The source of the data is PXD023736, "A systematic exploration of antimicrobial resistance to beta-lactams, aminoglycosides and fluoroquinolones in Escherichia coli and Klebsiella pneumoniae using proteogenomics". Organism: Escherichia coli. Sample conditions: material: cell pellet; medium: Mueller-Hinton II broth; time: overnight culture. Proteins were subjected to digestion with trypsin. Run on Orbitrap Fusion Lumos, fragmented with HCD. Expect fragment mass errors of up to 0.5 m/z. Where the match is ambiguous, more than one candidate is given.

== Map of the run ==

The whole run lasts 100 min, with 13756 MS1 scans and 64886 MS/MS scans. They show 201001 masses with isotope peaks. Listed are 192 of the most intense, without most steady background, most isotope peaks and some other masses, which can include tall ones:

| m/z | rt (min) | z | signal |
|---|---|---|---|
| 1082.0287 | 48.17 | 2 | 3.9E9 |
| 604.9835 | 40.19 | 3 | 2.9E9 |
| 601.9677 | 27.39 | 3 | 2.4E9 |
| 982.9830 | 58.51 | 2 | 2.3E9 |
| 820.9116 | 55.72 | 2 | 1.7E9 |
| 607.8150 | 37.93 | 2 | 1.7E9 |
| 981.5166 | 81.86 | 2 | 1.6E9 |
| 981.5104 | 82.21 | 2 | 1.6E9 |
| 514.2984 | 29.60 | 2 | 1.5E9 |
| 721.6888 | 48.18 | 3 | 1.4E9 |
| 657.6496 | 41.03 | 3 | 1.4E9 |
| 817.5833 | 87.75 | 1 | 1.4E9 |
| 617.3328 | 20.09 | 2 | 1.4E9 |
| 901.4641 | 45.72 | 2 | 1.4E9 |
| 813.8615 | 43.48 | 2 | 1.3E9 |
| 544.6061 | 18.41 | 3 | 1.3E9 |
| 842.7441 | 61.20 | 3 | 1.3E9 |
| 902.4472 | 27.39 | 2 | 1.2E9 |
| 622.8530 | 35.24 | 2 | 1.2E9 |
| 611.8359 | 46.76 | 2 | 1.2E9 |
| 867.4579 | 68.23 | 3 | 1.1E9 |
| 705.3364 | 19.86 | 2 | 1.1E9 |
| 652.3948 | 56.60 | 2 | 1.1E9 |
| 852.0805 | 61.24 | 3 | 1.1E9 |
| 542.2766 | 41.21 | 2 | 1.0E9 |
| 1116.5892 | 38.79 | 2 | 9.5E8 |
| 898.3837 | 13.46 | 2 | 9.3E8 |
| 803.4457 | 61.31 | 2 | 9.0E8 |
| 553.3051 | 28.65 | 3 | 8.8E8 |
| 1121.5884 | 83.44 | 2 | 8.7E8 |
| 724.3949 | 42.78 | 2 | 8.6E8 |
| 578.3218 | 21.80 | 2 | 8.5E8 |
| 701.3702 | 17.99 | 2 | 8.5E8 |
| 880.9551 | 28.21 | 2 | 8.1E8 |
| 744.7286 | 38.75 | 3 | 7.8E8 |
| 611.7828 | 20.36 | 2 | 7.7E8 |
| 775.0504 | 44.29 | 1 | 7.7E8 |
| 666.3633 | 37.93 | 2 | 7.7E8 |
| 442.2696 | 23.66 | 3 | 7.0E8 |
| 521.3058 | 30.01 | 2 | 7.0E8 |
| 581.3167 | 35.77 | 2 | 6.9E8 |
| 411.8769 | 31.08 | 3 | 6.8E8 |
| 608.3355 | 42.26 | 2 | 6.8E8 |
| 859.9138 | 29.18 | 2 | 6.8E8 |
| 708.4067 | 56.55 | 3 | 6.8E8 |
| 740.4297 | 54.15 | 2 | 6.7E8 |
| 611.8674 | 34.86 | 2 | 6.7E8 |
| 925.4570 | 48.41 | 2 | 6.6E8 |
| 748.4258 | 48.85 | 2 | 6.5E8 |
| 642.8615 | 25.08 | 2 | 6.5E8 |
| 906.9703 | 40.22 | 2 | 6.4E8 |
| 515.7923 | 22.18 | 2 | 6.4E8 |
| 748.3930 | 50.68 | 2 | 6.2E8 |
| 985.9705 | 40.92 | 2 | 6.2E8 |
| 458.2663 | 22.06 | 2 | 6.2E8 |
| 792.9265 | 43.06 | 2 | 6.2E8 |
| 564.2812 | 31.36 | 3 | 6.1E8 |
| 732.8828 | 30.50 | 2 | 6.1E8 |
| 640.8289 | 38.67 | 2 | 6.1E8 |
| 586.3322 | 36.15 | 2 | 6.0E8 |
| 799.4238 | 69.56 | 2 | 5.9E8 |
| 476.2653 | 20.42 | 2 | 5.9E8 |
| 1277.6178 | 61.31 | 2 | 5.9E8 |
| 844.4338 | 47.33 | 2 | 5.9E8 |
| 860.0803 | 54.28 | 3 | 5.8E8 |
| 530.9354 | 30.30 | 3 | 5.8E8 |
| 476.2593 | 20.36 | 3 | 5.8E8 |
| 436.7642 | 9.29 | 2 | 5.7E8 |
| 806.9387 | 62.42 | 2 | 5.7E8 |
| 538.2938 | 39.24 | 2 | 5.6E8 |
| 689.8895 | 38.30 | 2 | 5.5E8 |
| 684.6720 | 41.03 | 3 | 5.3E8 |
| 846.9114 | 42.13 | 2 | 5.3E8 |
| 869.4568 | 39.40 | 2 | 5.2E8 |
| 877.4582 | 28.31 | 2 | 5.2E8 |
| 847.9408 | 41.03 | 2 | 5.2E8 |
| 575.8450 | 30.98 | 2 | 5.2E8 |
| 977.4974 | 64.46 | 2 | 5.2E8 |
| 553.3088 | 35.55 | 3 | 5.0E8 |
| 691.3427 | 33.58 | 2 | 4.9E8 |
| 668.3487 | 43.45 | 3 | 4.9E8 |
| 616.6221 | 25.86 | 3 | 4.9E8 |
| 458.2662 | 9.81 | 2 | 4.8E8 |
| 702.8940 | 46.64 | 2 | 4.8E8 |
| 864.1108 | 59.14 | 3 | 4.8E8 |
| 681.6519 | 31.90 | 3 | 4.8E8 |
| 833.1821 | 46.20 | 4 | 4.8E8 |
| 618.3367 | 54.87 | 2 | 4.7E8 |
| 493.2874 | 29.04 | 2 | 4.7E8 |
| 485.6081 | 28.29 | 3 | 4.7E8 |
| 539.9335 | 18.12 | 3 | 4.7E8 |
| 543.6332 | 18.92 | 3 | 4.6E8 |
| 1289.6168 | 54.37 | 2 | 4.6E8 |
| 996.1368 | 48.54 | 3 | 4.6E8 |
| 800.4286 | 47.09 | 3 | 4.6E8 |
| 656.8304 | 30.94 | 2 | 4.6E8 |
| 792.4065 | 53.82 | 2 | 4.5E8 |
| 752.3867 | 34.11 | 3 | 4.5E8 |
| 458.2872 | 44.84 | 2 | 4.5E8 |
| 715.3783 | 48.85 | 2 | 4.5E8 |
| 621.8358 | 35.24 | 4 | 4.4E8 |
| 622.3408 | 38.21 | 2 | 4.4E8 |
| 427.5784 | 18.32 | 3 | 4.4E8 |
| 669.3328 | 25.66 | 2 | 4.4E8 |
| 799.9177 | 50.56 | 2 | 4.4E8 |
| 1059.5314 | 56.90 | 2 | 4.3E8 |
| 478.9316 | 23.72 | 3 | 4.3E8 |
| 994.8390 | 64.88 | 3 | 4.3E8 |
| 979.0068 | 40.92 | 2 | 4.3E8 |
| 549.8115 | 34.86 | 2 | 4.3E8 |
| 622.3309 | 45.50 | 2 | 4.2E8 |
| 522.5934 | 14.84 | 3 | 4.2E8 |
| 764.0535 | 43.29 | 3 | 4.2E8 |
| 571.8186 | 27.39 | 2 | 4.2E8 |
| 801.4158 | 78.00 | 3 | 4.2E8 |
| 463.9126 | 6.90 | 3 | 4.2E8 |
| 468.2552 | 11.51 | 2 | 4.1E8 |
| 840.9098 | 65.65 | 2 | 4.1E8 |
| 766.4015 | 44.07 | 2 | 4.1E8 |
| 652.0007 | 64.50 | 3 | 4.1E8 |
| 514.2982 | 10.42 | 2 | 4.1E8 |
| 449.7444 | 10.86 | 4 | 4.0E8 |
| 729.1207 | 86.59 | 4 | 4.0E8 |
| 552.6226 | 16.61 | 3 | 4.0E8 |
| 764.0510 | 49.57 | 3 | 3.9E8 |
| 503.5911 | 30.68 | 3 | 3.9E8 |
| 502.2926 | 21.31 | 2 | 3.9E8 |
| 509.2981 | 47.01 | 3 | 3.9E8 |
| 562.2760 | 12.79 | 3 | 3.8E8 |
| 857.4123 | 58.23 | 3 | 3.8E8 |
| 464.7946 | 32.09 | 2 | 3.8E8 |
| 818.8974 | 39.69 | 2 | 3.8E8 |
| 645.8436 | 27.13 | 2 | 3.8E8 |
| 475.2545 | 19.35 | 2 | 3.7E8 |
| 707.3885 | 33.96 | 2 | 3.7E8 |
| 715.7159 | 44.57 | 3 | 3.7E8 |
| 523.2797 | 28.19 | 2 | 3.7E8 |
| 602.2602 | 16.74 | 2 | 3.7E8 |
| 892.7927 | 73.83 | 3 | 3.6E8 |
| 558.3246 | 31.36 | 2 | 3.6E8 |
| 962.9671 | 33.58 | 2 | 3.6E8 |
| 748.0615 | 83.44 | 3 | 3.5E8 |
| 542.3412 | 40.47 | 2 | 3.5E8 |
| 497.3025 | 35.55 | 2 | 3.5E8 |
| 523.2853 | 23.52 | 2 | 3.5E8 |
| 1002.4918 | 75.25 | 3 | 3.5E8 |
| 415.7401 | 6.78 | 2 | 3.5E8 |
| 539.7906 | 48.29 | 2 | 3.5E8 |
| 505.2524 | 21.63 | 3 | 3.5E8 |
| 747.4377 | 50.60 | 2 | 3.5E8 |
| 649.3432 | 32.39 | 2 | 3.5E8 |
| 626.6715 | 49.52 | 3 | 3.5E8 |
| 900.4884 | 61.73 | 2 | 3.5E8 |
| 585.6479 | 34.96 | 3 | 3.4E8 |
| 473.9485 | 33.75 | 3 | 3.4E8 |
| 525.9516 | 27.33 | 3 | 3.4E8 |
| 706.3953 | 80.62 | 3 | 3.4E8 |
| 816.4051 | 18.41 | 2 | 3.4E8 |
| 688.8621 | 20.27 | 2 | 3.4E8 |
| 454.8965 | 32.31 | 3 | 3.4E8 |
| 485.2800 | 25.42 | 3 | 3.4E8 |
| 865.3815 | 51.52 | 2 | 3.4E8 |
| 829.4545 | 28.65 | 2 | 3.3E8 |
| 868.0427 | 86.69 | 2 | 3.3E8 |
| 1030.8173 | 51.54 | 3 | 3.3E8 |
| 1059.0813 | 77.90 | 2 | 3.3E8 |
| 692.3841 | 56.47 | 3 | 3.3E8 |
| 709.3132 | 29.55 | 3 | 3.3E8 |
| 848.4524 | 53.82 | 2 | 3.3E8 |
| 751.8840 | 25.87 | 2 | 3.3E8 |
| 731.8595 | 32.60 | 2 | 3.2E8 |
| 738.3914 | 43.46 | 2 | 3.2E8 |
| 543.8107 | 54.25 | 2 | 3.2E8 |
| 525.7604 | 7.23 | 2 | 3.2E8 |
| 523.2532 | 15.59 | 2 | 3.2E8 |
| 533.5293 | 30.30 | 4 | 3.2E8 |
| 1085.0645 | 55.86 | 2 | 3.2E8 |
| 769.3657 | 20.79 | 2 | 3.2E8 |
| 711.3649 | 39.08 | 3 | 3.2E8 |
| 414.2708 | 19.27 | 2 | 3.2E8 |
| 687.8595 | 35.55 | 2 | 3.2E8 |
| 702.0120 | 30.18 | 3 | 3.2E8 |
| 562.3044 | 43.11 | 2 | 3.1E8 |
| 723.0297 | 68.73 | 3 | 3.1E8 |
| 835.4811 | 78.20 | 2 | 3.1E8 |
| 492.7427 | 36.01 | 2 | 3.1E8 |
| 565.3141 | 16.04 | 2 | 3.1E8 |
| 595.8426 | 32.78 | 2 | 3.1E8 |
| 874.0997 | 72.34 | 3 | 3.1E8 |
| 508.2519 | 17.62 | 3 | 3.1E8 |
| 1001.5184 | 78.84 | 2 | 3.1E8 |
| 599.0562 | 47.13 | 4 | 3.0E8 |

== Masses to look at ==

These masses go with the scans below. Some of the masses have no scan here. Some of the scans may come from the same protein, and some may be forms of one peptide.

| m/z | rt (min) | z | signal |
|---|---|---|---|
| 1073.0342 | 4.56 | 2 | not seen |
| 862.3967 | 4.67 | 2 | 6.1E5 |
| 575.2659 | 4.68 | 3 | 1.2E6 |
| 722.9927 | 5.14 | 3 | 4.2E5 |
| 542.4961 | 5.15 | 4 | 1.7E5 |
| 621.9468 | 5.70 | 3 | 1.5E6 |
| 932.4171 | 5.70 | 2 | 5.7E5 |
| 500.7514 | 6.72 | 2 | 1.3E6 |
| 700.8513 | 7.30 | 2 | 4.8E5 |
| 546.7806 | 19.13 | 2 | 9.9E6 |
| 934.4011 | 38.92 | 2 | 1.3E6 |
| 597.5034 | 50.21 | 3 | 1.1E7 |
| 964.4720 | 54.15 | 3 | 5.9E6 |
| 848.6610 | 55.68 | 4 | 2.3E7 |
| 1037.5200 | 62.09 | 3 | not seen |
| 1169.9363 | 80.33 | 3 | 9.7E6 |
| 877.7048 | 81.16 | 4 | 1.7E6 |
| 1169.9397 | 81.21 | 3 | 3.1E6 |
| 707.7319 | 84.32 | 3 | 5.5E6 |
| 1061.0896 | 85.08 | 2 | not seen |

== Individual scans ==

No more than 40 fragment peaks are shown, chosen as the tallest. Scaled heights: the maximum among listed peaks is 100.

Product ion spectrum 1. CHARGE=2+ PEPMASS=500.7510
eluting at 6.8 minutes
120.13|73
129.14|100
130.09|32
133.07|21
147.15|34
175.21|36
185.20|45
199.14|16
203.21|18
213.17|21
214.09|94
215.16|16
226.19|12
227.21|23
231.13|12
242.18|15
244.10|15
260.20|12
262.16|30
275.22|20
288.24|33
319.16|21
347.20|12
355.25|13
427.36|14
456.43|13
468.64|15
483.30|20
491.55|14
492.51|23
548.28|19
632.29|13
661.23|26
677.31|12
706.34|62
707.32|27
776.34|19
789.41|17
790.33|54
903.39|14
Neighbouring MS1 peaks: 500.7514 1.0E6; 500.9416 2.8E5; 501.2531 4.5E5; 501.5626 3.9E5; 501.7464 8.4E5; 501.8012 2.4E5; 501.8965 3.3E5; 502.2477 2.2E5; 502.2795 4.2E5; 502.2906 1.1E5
Fragment annotation:
| m/z | ion |
|---|---|
| 147.15 | y1 |
| 275.22 | y2 |
| 548.28 | y4 |
| 706.34 | y6 |
| 427.36 | y7^2 |
| 129.14 | y1-H2O |
| 491.55 | precursor-H2O^2 |
| 707.32 | y6 isotope |
ID: FM(ox)SAC(cam)LKK
Match probability: 98%
Protein: Phosphate starvation-inducible protein PsiF (psiF, P0AFM4)

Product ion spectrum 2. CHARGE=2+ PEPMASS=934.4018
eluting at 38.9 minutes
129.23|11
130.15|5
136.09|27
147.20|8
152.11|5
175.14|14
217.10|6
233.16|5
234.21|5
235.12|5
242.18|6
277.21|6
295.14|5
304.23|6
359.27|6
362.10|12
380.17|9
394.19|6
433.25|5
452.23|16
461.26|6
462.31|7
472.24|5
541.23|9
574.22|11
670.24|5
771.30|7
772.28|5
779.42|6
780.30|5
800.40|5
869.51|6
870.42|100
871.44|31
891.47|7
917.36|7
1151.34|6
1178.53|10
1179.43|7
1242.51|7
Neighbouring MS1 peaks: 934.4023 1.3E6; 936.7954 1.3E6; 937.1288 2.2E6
Fragment annotation:
| m/z | ion |
|---|---|
| 147.20 | y1 |
| 234.21 | y2 |
| 394.19 | y3 |
| 541.23 | y4 |
| 670.24 | y5 |
| 771.30 | y6 |
| 1242.51 | y10 |
| 380.17 | b3 |
| 870.42 | b7 |
| 129.23 | y1-H2O |
| 362.10 | b3-H2O |
| 461.26 | b4-H2O |
| 136.09 | imm. Y |
| 871.44 | b7 isotope |
ID: ESYVM(ox)PM(ox)NITEFC(cam)SK
Match probability: 99%
Protein: Transcriptional regulatory protein YpdB (ypdB, P0AE40)

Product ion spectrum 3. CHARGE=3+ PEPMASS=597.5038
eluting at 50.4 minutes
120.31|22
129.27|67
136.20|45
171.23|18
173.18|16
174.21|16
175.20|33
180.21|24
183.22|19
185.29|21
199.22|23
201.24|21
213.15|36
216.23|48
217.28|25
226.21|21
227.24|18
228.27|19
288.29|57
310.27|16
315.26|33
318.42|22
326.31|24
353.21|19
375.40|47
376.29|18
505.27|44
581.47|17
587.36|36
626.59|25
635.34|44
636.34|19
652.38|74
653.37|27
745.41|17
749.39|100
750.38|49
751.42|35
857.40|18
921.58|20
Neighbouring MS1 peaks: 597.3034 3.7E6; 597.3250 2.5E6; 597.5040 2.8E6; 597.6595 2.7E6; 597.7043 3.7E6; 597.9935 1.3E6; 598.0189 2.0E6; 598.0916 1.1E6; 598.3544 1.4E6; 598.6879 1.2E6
Fragment annotation: nothing assigned
ID: not identified

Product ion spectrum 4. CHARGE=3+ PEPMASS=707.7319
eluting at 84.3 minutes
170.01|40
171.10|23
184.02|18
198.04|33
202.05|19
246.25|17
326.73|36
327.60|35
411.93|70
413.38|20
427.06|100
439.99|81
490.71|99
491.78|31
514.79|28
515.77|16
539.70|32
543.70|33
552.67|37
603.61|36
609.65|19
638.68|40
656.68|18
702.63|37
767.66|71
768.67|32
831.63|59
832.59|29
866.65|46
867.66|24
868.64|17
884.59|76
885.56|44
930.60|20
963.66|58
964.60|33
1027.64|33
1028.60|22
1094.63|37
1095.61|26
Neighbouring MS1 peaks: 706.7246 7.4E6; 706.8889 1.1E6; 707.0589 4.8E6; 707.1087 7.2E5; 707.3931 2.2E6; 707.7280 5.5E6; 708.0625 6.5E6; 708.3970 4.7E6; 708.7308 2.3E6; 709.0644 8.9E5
Fragment annotation:
| m/z | ion |
|---|---|
| 246.25 | y2 |
| 603.61 | y5 |
| 702.63 | y6 |
| 831.63 | y7 |
| 930.60 | y8 |
| 1027.64 | y9 |
| 552.67 | b5 |
| 609.65 | b6 |
| 884.59 | b8 |
| 1094.63 | b10 |
| 866.65 | b8-H2O |
| 832.59 | y7 isotope |
| 885.56 | b8 isotope |
| 1028.60 | y9 isotope |
| 1095.61 | b10 isotope |
ID: (pyro)-QVDILGKFPLPVEVIPM(ox)AR
Match probability: 99%
Protein: Ribose-5-phosphate isomerase A (rpiA, P0A7Z2)

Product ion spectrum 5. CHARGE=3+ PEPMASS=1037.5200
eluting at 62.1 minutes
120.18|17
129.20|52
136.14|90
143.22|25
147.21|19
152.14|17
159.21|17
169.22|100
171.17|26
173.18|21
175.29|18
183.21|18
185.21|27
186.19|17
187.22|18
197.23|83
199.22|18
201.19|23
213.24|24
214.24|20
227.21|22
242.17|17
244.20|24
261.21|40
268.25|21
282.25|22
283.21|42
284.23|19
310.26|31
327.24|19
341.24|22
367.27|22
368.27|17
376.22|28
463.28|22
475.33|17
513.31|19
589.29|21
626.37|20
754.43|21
Fragment annotation:
| m/z | ion |
|---|---|
| 147.21 | y1 |
| 261.21 | y2 |
| 376.22 | y3 |
| 475.33 | y4 |
| 589.29 | y5 |
| 171.17 | b2 |
| 268.25 | b3 |
| 367.27 | b4 |
| 129.20 | y1-H2O |
| 244.20 | y2-NH3 |
| 143.22 | a2 |
| 120.18 | imm. F |
| 136.14 | imm. Y |
ID: GIPVIATSSTC(cam)TFALRDEYPEVLNVDNK isolated at M+1
Match probability: 75%
Protein: Anaerobic glycerol-3-phosphate dehydrogenase subunit C (glpC, P0A997), if the peptide is right

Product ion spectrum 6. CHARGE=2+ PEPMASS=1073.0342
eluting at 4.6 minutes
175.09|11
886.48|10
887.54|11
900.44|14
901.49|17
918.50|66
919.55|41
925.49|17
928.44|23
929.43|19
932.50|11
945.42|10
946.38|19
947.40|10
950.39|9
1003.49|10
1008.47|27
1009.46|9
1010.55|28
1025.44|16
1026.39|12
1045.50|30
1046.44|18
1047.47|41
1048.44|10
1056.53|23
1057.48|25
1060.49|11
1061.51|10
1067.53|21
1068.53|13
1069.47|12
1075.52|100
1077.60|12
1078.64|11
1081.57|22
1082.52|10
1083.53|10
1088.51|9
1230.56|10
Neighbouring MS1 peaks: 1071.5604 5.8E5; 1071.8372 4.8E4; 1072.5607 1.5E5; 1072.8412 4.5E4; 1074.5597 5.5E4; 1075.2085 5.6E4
Fragment annotation: nothing assigned
ID: not identified

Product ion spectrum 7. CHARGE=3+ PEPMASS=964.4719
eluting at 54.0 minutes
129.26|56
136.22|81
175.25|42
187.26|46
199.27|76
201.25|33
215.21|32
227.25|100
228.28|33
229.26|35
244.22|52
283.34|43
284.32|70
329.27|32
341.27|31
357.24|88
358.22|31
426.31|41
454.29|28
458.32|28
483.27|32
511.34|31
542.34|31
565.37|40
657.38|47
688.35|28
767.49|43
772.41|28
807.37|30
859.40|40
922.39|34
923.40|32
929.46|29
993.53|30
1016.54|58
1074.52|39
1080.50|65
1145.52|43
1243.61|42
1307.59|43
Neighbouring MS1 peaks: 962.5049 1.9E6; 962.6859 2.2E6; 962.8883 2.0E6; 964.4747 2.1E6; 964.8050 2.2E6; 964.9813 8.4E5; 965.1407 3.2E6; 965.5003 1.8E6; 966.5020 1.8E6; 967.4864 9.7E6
Fragment annotation:
| m/z | ion |
|---|---|
| 175.25 | y1 |
| 929.46 | y8 |
| 1145.52 | y10 |
| 767.49 | y13^2 |
| 565.37 | b10^2 |
| 215.21 | a2 |
| 1016.54 | y9 or b9 |
| 136.22 | imm. Y |
ID: EIADHMGVYLGDGQFIESPRTGETIR
Match probability: 50%
Protein: Probable endopeptidase YafL (yafL, Q47151), if the peptide is right

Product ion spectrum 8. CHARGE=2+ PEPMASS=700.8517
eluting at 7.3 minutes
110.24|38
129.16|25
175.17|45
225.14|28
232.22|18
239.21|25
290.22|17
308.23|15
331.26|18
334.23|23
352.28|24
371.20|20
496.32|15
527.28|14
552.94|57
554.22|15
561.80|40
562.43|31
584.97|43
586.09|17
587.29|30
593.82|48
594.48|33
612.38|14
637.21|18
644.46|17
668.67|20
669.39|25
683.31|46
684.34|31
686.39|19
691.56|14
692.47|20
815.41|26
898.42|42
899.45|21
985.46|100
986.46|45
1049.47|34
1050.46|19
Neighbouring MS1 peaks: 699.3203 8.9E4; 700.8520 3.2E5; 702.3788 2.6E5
Fragment annotation:
| m/z | ion |
|---|---|
| 175.17 | y1 |
| 232.22 | y2 |
| 331.26 | y3 |
| 587.29 | y5 |
| 686.39 | y6 |
| 815.41 | y7 |
| 1049.47 | y9 |
| 593.82 | y10^2 |
| 644.46 | y11^2 |
| 352.28 | b3 |
| 669.39 | y6-NH3 |
| 334.23 | b3-H2O |
| 110.24 | imm. H |
| 1050.46 | y9 isotope |
ID: LTHSM(ox)EVQQVGR
Match probability: 99%
Protein: Deoxyguanosinetriphosphate triphosphohydrolase (dgt, Q8X8Y9)

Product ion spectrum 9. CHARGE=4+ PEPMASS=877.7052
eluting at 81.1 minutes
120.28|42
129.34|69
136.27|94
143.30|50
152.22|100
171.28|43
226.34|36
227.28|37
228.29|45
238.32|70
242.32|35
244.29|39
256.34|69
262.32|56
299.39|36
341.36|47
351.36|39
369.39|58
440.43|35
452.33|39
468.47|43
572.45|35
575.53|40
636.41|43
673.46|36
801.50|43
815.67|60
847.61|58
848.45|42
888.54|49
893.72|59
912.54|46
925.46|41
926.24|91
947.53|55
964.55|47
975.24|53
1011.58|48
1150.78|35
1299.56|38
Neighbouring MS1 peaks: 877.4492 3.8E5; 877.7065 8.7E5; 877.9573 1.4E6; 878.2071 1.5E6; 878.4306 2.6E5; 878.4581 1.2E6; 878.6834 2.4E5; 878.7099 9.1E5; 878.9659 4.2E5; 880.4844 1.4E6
Fragment annotation:
| m/z | ion |
|---|---|
| 452.33 | y4 |
| 636.41 | y6 |
| 1011.58 | y9 |
| 847.61 | y17^2 |
| 925.46 | y19^2 |
| 975.24 | y20^2 |
| 171.28 | b2 |
| 228.29 | b3 |
| 673.46 | b7 |
| 801.50 | b8 |
| 964.55 | b9 |
| 947.53 | b9-NH3 |
| 120.28 | imm. F |
| 136.27 | imm. Y |
ID: AVGW(kyn)AALQYVQPGTIVGVGTGSTAAHFIDALGTM(ox)K
Match probability: 35%
Protein: Ribose-5-phosphate isomerase A (rpiA, P0A7Z2), if the peptide is right

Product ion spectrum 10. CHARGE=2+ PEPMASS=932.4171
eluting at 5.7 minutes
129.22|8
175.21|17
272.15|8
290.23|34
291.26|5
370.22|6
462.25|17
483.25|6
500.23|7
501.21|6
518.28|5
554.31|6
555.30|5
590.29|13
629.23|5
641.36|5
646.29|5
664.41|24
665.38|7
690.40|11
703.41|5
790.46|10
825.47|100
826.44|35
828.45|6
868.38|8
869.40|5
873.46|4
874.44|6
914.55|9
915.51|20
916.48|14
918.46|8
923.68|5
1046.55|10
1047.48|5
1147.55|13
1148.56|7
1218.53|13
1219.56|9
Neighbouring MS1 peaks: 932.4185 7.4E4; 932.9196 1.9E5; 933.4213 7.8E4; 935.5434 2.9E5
Fragment annotation:
| m/z | ion |
|---|---|
| 175.21 | y1 |
| 290.23 | y2 |
| 462.25 | y4 |
| 590.29 | y5 |
| 703.41 | y6 |
| 790.46 | y7 |
| 918.46 | y8 |
| 1046.55 | y9 |
| 1147.55 | y10 |
| 1218.53 | y11 |
| 518.28 | b4 |
| 646.29 | b5 |
| 500.23 | b4-H2O |
| 629.23 | b5-NH3 |
| 923.68 | precursor-H2O^2 |
| 1047.48 | y9 isotope |
| 1148.56 | y10 isotope |
| 1219.56 | y11 isotope |
ID: EC(cam)NNQATQQSLKGDDR
Match probability: 99%
Protein: Phosphate starvation-inducible protein PsiF (psiF, P0AFM4)

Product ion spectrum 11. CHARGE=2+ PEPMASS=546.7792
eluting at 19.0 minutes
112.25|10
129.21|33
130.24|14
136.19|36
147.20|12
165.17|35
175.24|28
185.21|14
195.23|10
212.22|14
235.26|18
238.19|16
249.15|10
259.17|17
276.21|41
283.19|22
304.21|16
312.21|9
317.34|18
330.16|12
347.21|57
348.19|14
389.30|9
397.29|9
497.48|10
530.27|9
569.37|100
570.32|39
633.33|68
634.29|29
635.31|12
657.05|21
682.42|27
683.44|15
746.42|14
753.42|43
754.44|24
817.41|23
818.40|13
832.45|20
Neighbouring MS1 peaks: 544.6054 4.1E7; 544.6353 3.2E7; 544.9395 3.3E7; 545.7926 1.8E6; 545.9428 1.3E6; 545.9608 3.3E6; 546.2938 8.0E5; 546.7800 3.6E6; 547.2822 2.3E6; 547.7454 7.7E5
Fragment annotation:
| m/z | ion |
|---|---|
| 175.24 | y1 |
| 389.30 | y3 |
| 633.33 | y5 |
| 317.34 | y5^2 |
| 746.42 | y6 |
| 817.41 | y7 |
| 276.21 | b2 |
| 347.21 | b3 |
| 259.17 | b2-NH3 |
| 330.16 | b3-NH3 |
| 634.29 | y5 isotope |
| 818.40 | y7 isotope |
ID: M(ox)QAIPM(ox)TLR
Match probability: 99%
Protein: Transcription elongation factor GreA (greA, P0A6W7)

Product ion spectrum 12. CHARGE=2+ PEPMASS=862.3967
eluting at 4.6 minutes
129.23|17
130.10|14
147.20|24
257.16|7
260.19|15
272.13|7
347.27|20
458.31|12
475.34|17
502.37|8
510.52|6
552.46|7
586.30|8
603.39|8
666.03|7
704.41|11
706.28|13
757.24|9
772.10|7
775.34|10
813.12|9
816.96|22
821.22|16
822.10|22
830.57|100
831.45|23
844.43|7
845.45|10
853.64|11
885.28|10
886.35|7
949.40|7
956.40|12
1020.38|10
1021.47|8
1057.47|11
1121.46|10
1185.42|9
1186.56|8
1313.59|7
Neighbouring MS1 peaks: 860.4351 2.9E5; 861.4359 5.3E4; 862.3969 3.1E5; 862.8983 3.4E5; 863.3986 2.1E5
Fragment annotation:
| m/z | ion |
|---|---|
| 147.20 | y1 |
| 260.19 | y2 |
| 347.27 | y3 |
| 475.34 | y4 |
| 603.39 | y5 |
| 704.41 | y6 |
| 775.34 | y7 |
| 821.22 | b6 |
| 949.40 | b7 |
| 1020.38 | b8 |
| 1121.46 | b9 |
| 458.31 | y4-NH3 |
| 586.30 | y5-NH3 |
| 853.64 | precursor-H2O^2 |
ID: M(ox)REC(cam)NNQATQQSLK
Match probability: 99%
Protein: Phosphate starvation-inducible protein PsiF (psiF, P0AFM4)

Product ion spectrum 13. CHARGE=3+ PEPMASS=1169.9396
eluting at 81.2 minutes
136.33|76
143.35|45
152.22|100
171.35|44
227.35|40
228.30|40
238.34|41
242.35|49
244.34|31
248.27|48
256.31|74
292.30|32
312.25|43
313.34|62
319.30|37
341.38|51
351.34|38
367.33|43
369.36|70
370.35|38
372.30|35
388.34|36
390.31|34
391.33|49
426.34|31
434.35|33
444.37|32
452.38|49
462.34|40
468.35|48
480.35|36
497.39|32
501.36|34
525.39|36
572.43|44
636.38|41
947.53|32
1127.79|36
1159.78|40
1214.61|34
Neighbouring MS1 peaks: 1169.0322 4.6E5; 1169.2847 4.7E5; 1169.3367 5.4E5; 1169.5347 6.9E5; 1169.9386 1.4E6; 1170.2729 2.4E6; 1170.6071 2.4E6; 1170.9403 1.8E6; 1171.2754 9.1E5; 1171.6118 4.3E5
Fragment annotation: nothing assigned
ID: unassigned

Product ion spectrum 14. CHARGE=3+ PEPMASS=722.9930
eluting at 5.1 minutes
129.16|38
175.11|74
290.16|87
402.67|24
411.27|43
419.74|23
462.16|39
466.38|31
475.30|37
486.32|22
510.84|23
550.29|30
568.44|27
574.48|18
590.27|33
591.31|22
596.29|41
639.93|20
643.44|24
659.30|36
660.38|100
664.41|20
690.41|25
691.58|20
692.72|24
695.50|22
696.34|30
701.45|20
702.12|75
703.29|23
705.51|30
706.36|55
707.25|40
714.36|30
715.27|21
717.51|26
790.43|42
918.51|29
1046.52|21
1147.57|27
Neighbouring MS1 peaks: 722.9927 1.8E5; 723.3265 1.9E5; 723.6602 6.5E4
Against scan 12, this peptide measures about 443.18 Da heavier. Shifted by that mass: that scan's y1 to 590.27 (y5 here), y3 to 790.43 (y7 here), y4 to 918.51 (y8 here), y5 to 1046.52 (y9 here), y6 to 1147.57 (y10 here).
Fragment annotation:
| m/z | ion |
|---|---|
| 175.11 | y1 |
| 290.16 | y2 |
| 462.16 | y4 |
| 590.27 | y5 |
| 790.43 | y7 |
| 918.51 | y8 |
| 1046.52 | y9 |
| 1147.57 | y10 |
| 574.48 | y10^2 |
| 411.27 | b6^2 |
| 475.30 | b7^2 |
| 510.84 | b8^2 |
ID: M(ox)REC(cam)NNQATQQSLKGDDR
Match probability: 99%
Protein: Phosphate starvation-inducible protein PsiF (psiF, P0AFM4)

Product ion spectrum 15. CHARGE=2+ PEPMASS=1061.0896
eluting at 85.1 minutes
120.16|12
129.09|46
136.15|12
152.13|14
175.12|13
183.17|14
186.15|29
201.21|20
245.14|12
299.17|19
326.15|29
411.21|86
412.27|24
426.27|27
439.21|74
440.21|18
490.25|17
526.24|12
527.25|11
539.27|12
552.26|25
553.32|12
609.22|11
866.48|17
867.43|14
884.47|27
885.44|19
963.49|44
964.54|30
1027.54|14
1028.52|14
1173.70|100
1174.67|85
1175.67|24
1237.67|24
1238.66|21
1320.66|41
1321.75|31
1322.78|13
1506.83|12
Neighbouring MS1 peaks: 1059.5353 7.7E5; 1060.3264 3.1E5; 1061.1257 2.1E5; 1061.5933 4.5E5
The same neutral mass as scan 4, in a different charge state. Shared peaks include scan 4's b5, b6, b8 and y9.
Fragment annotation:
| m/z | ion |
|---|---|
| 175.12 | y1 |
| 490.25 | y4 |
| 1027.54 | y9 |
| 1237.67 | y11 |
| 326.15 | b3 |
| 439.21 | b4 |
| 552.26 | b5 |
| 609.22 | b6 |
| 884.47 | b8 |
| 866.48 | b8-H2O |
| 963.49 | b9-H2O |
| 1173.70 | b11-H2O |
| 183.17 | a2 |
| 411.21 | a4 |
| 120.16 | imm. F |
| 440.21 | b4 isotope |
| 553.32 | b5 isotope |
| 885.44 | b8 isotope |
| 1174.67 | b11-H2O isotope |
| 1238.66 | y11 isotope |
ID: (pyro)-QVDILGKFPLPVEVIPM(ox)AR
Match probability: 90%
Protein: Ribose-5-phosphate isomerase A (rpiA, P0A7Z2)

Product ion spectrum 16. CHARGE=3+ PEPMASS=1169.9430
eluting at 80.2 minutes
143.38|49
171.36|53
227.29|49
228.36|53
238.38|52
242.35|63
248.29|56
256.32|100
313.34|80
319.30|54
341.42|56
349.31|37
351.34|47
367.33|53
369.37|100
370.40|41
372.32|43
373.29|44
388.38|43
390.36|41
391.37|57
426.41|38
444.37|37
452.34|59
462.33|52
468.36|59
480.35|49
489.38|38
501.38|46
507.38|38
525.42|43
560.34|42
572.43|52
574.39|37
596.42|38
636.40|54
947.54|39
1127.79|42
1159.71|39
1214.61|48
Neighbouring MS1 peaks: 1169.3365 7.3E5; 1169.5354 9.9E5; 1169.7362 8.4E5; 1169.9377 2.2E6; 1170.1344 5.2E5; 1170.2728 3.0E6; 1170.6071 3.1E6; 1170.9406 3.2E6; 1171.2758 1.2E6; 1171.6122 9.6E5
Fragment annotation: nothing assigned
ID: unidentified

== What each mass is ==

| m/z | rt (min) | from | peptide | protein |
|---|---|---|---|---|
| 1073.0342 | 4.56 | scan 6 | unassigned | - |
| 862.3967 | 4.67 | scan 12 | M(ox)REC(cam)NNQATQQSLK | psiF |
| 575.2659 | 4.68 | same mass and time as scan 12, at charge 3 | M(ox)REC(cam)NNQATQQSLK | psiF |
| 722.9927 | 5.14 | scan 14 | M(ox)REC(cam)NNQATQQSLKGDDR | psiF |
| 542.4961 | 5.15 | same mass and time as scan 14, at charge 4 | M(ox)REC(cam)NNQATQQSLKGDDR | psiF |
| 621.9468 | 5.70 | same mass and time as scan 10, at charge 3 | EC(cam)NNQATQQSLKGDDR | psiF |
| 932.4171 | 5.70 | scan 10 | EC(cam)NNQATQQSLKGDDR | psiF |
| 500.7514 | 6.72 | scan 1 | FM(ox)SAC(cam)LKK | psiF |
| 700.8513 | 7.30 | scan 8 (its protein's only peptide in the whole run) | LTHSM(ox)EVQQVGR | dgt (rests on one peptide) |
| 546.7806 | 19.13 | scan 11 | M(ox)QAIPM(ox)TLR | greA |
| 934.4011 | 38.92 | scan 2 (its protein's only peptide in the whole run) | ESYVM(ox)PM(ox)NITEFC(cam)SK | ypdB (rests on one peptide) |
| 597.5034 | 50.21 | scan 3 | unassigned | - |
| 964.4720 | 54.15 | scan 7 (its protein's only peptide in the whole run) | EIADHMGVYLGDGQFIESPRTGETIR (only a guess) | yafL, if the peptide is right (rests on one peptide) |
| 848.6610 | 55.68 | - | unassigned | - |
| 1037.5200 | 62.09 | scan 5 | GIPVIATSSTC(cam)TFALRDEYPEVLNVDNK isolated at M+1 (uncertain) | glpC, if the peptide is right |
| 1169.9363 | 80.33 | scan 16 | unassigned | - |
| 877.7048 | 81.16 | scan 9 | AVGW(kyn)AALQYVQPGTIVGVGTGSTAAHFIDALGTM(ox)K (only a guess) | rpiA, if the peptide is right |
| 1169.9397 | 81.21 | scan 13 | unassigned | - |
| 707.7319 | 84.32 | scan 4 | (pyro)-QVDILGKFPLPVEVIPM(ox)AR | rpiA |
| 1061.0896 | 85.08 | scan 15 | (pyro)-QVDILGKFPLPVEVIPM(ox)AR | rpiA |

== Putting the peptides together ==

- Scans 1, 10, 12 and 14: 4 peptides of Phosphate starvation-inducible protein PsiF (psiF, P0AFM4). These scans cover residues 77-94 and 97-104 of its 106 residues.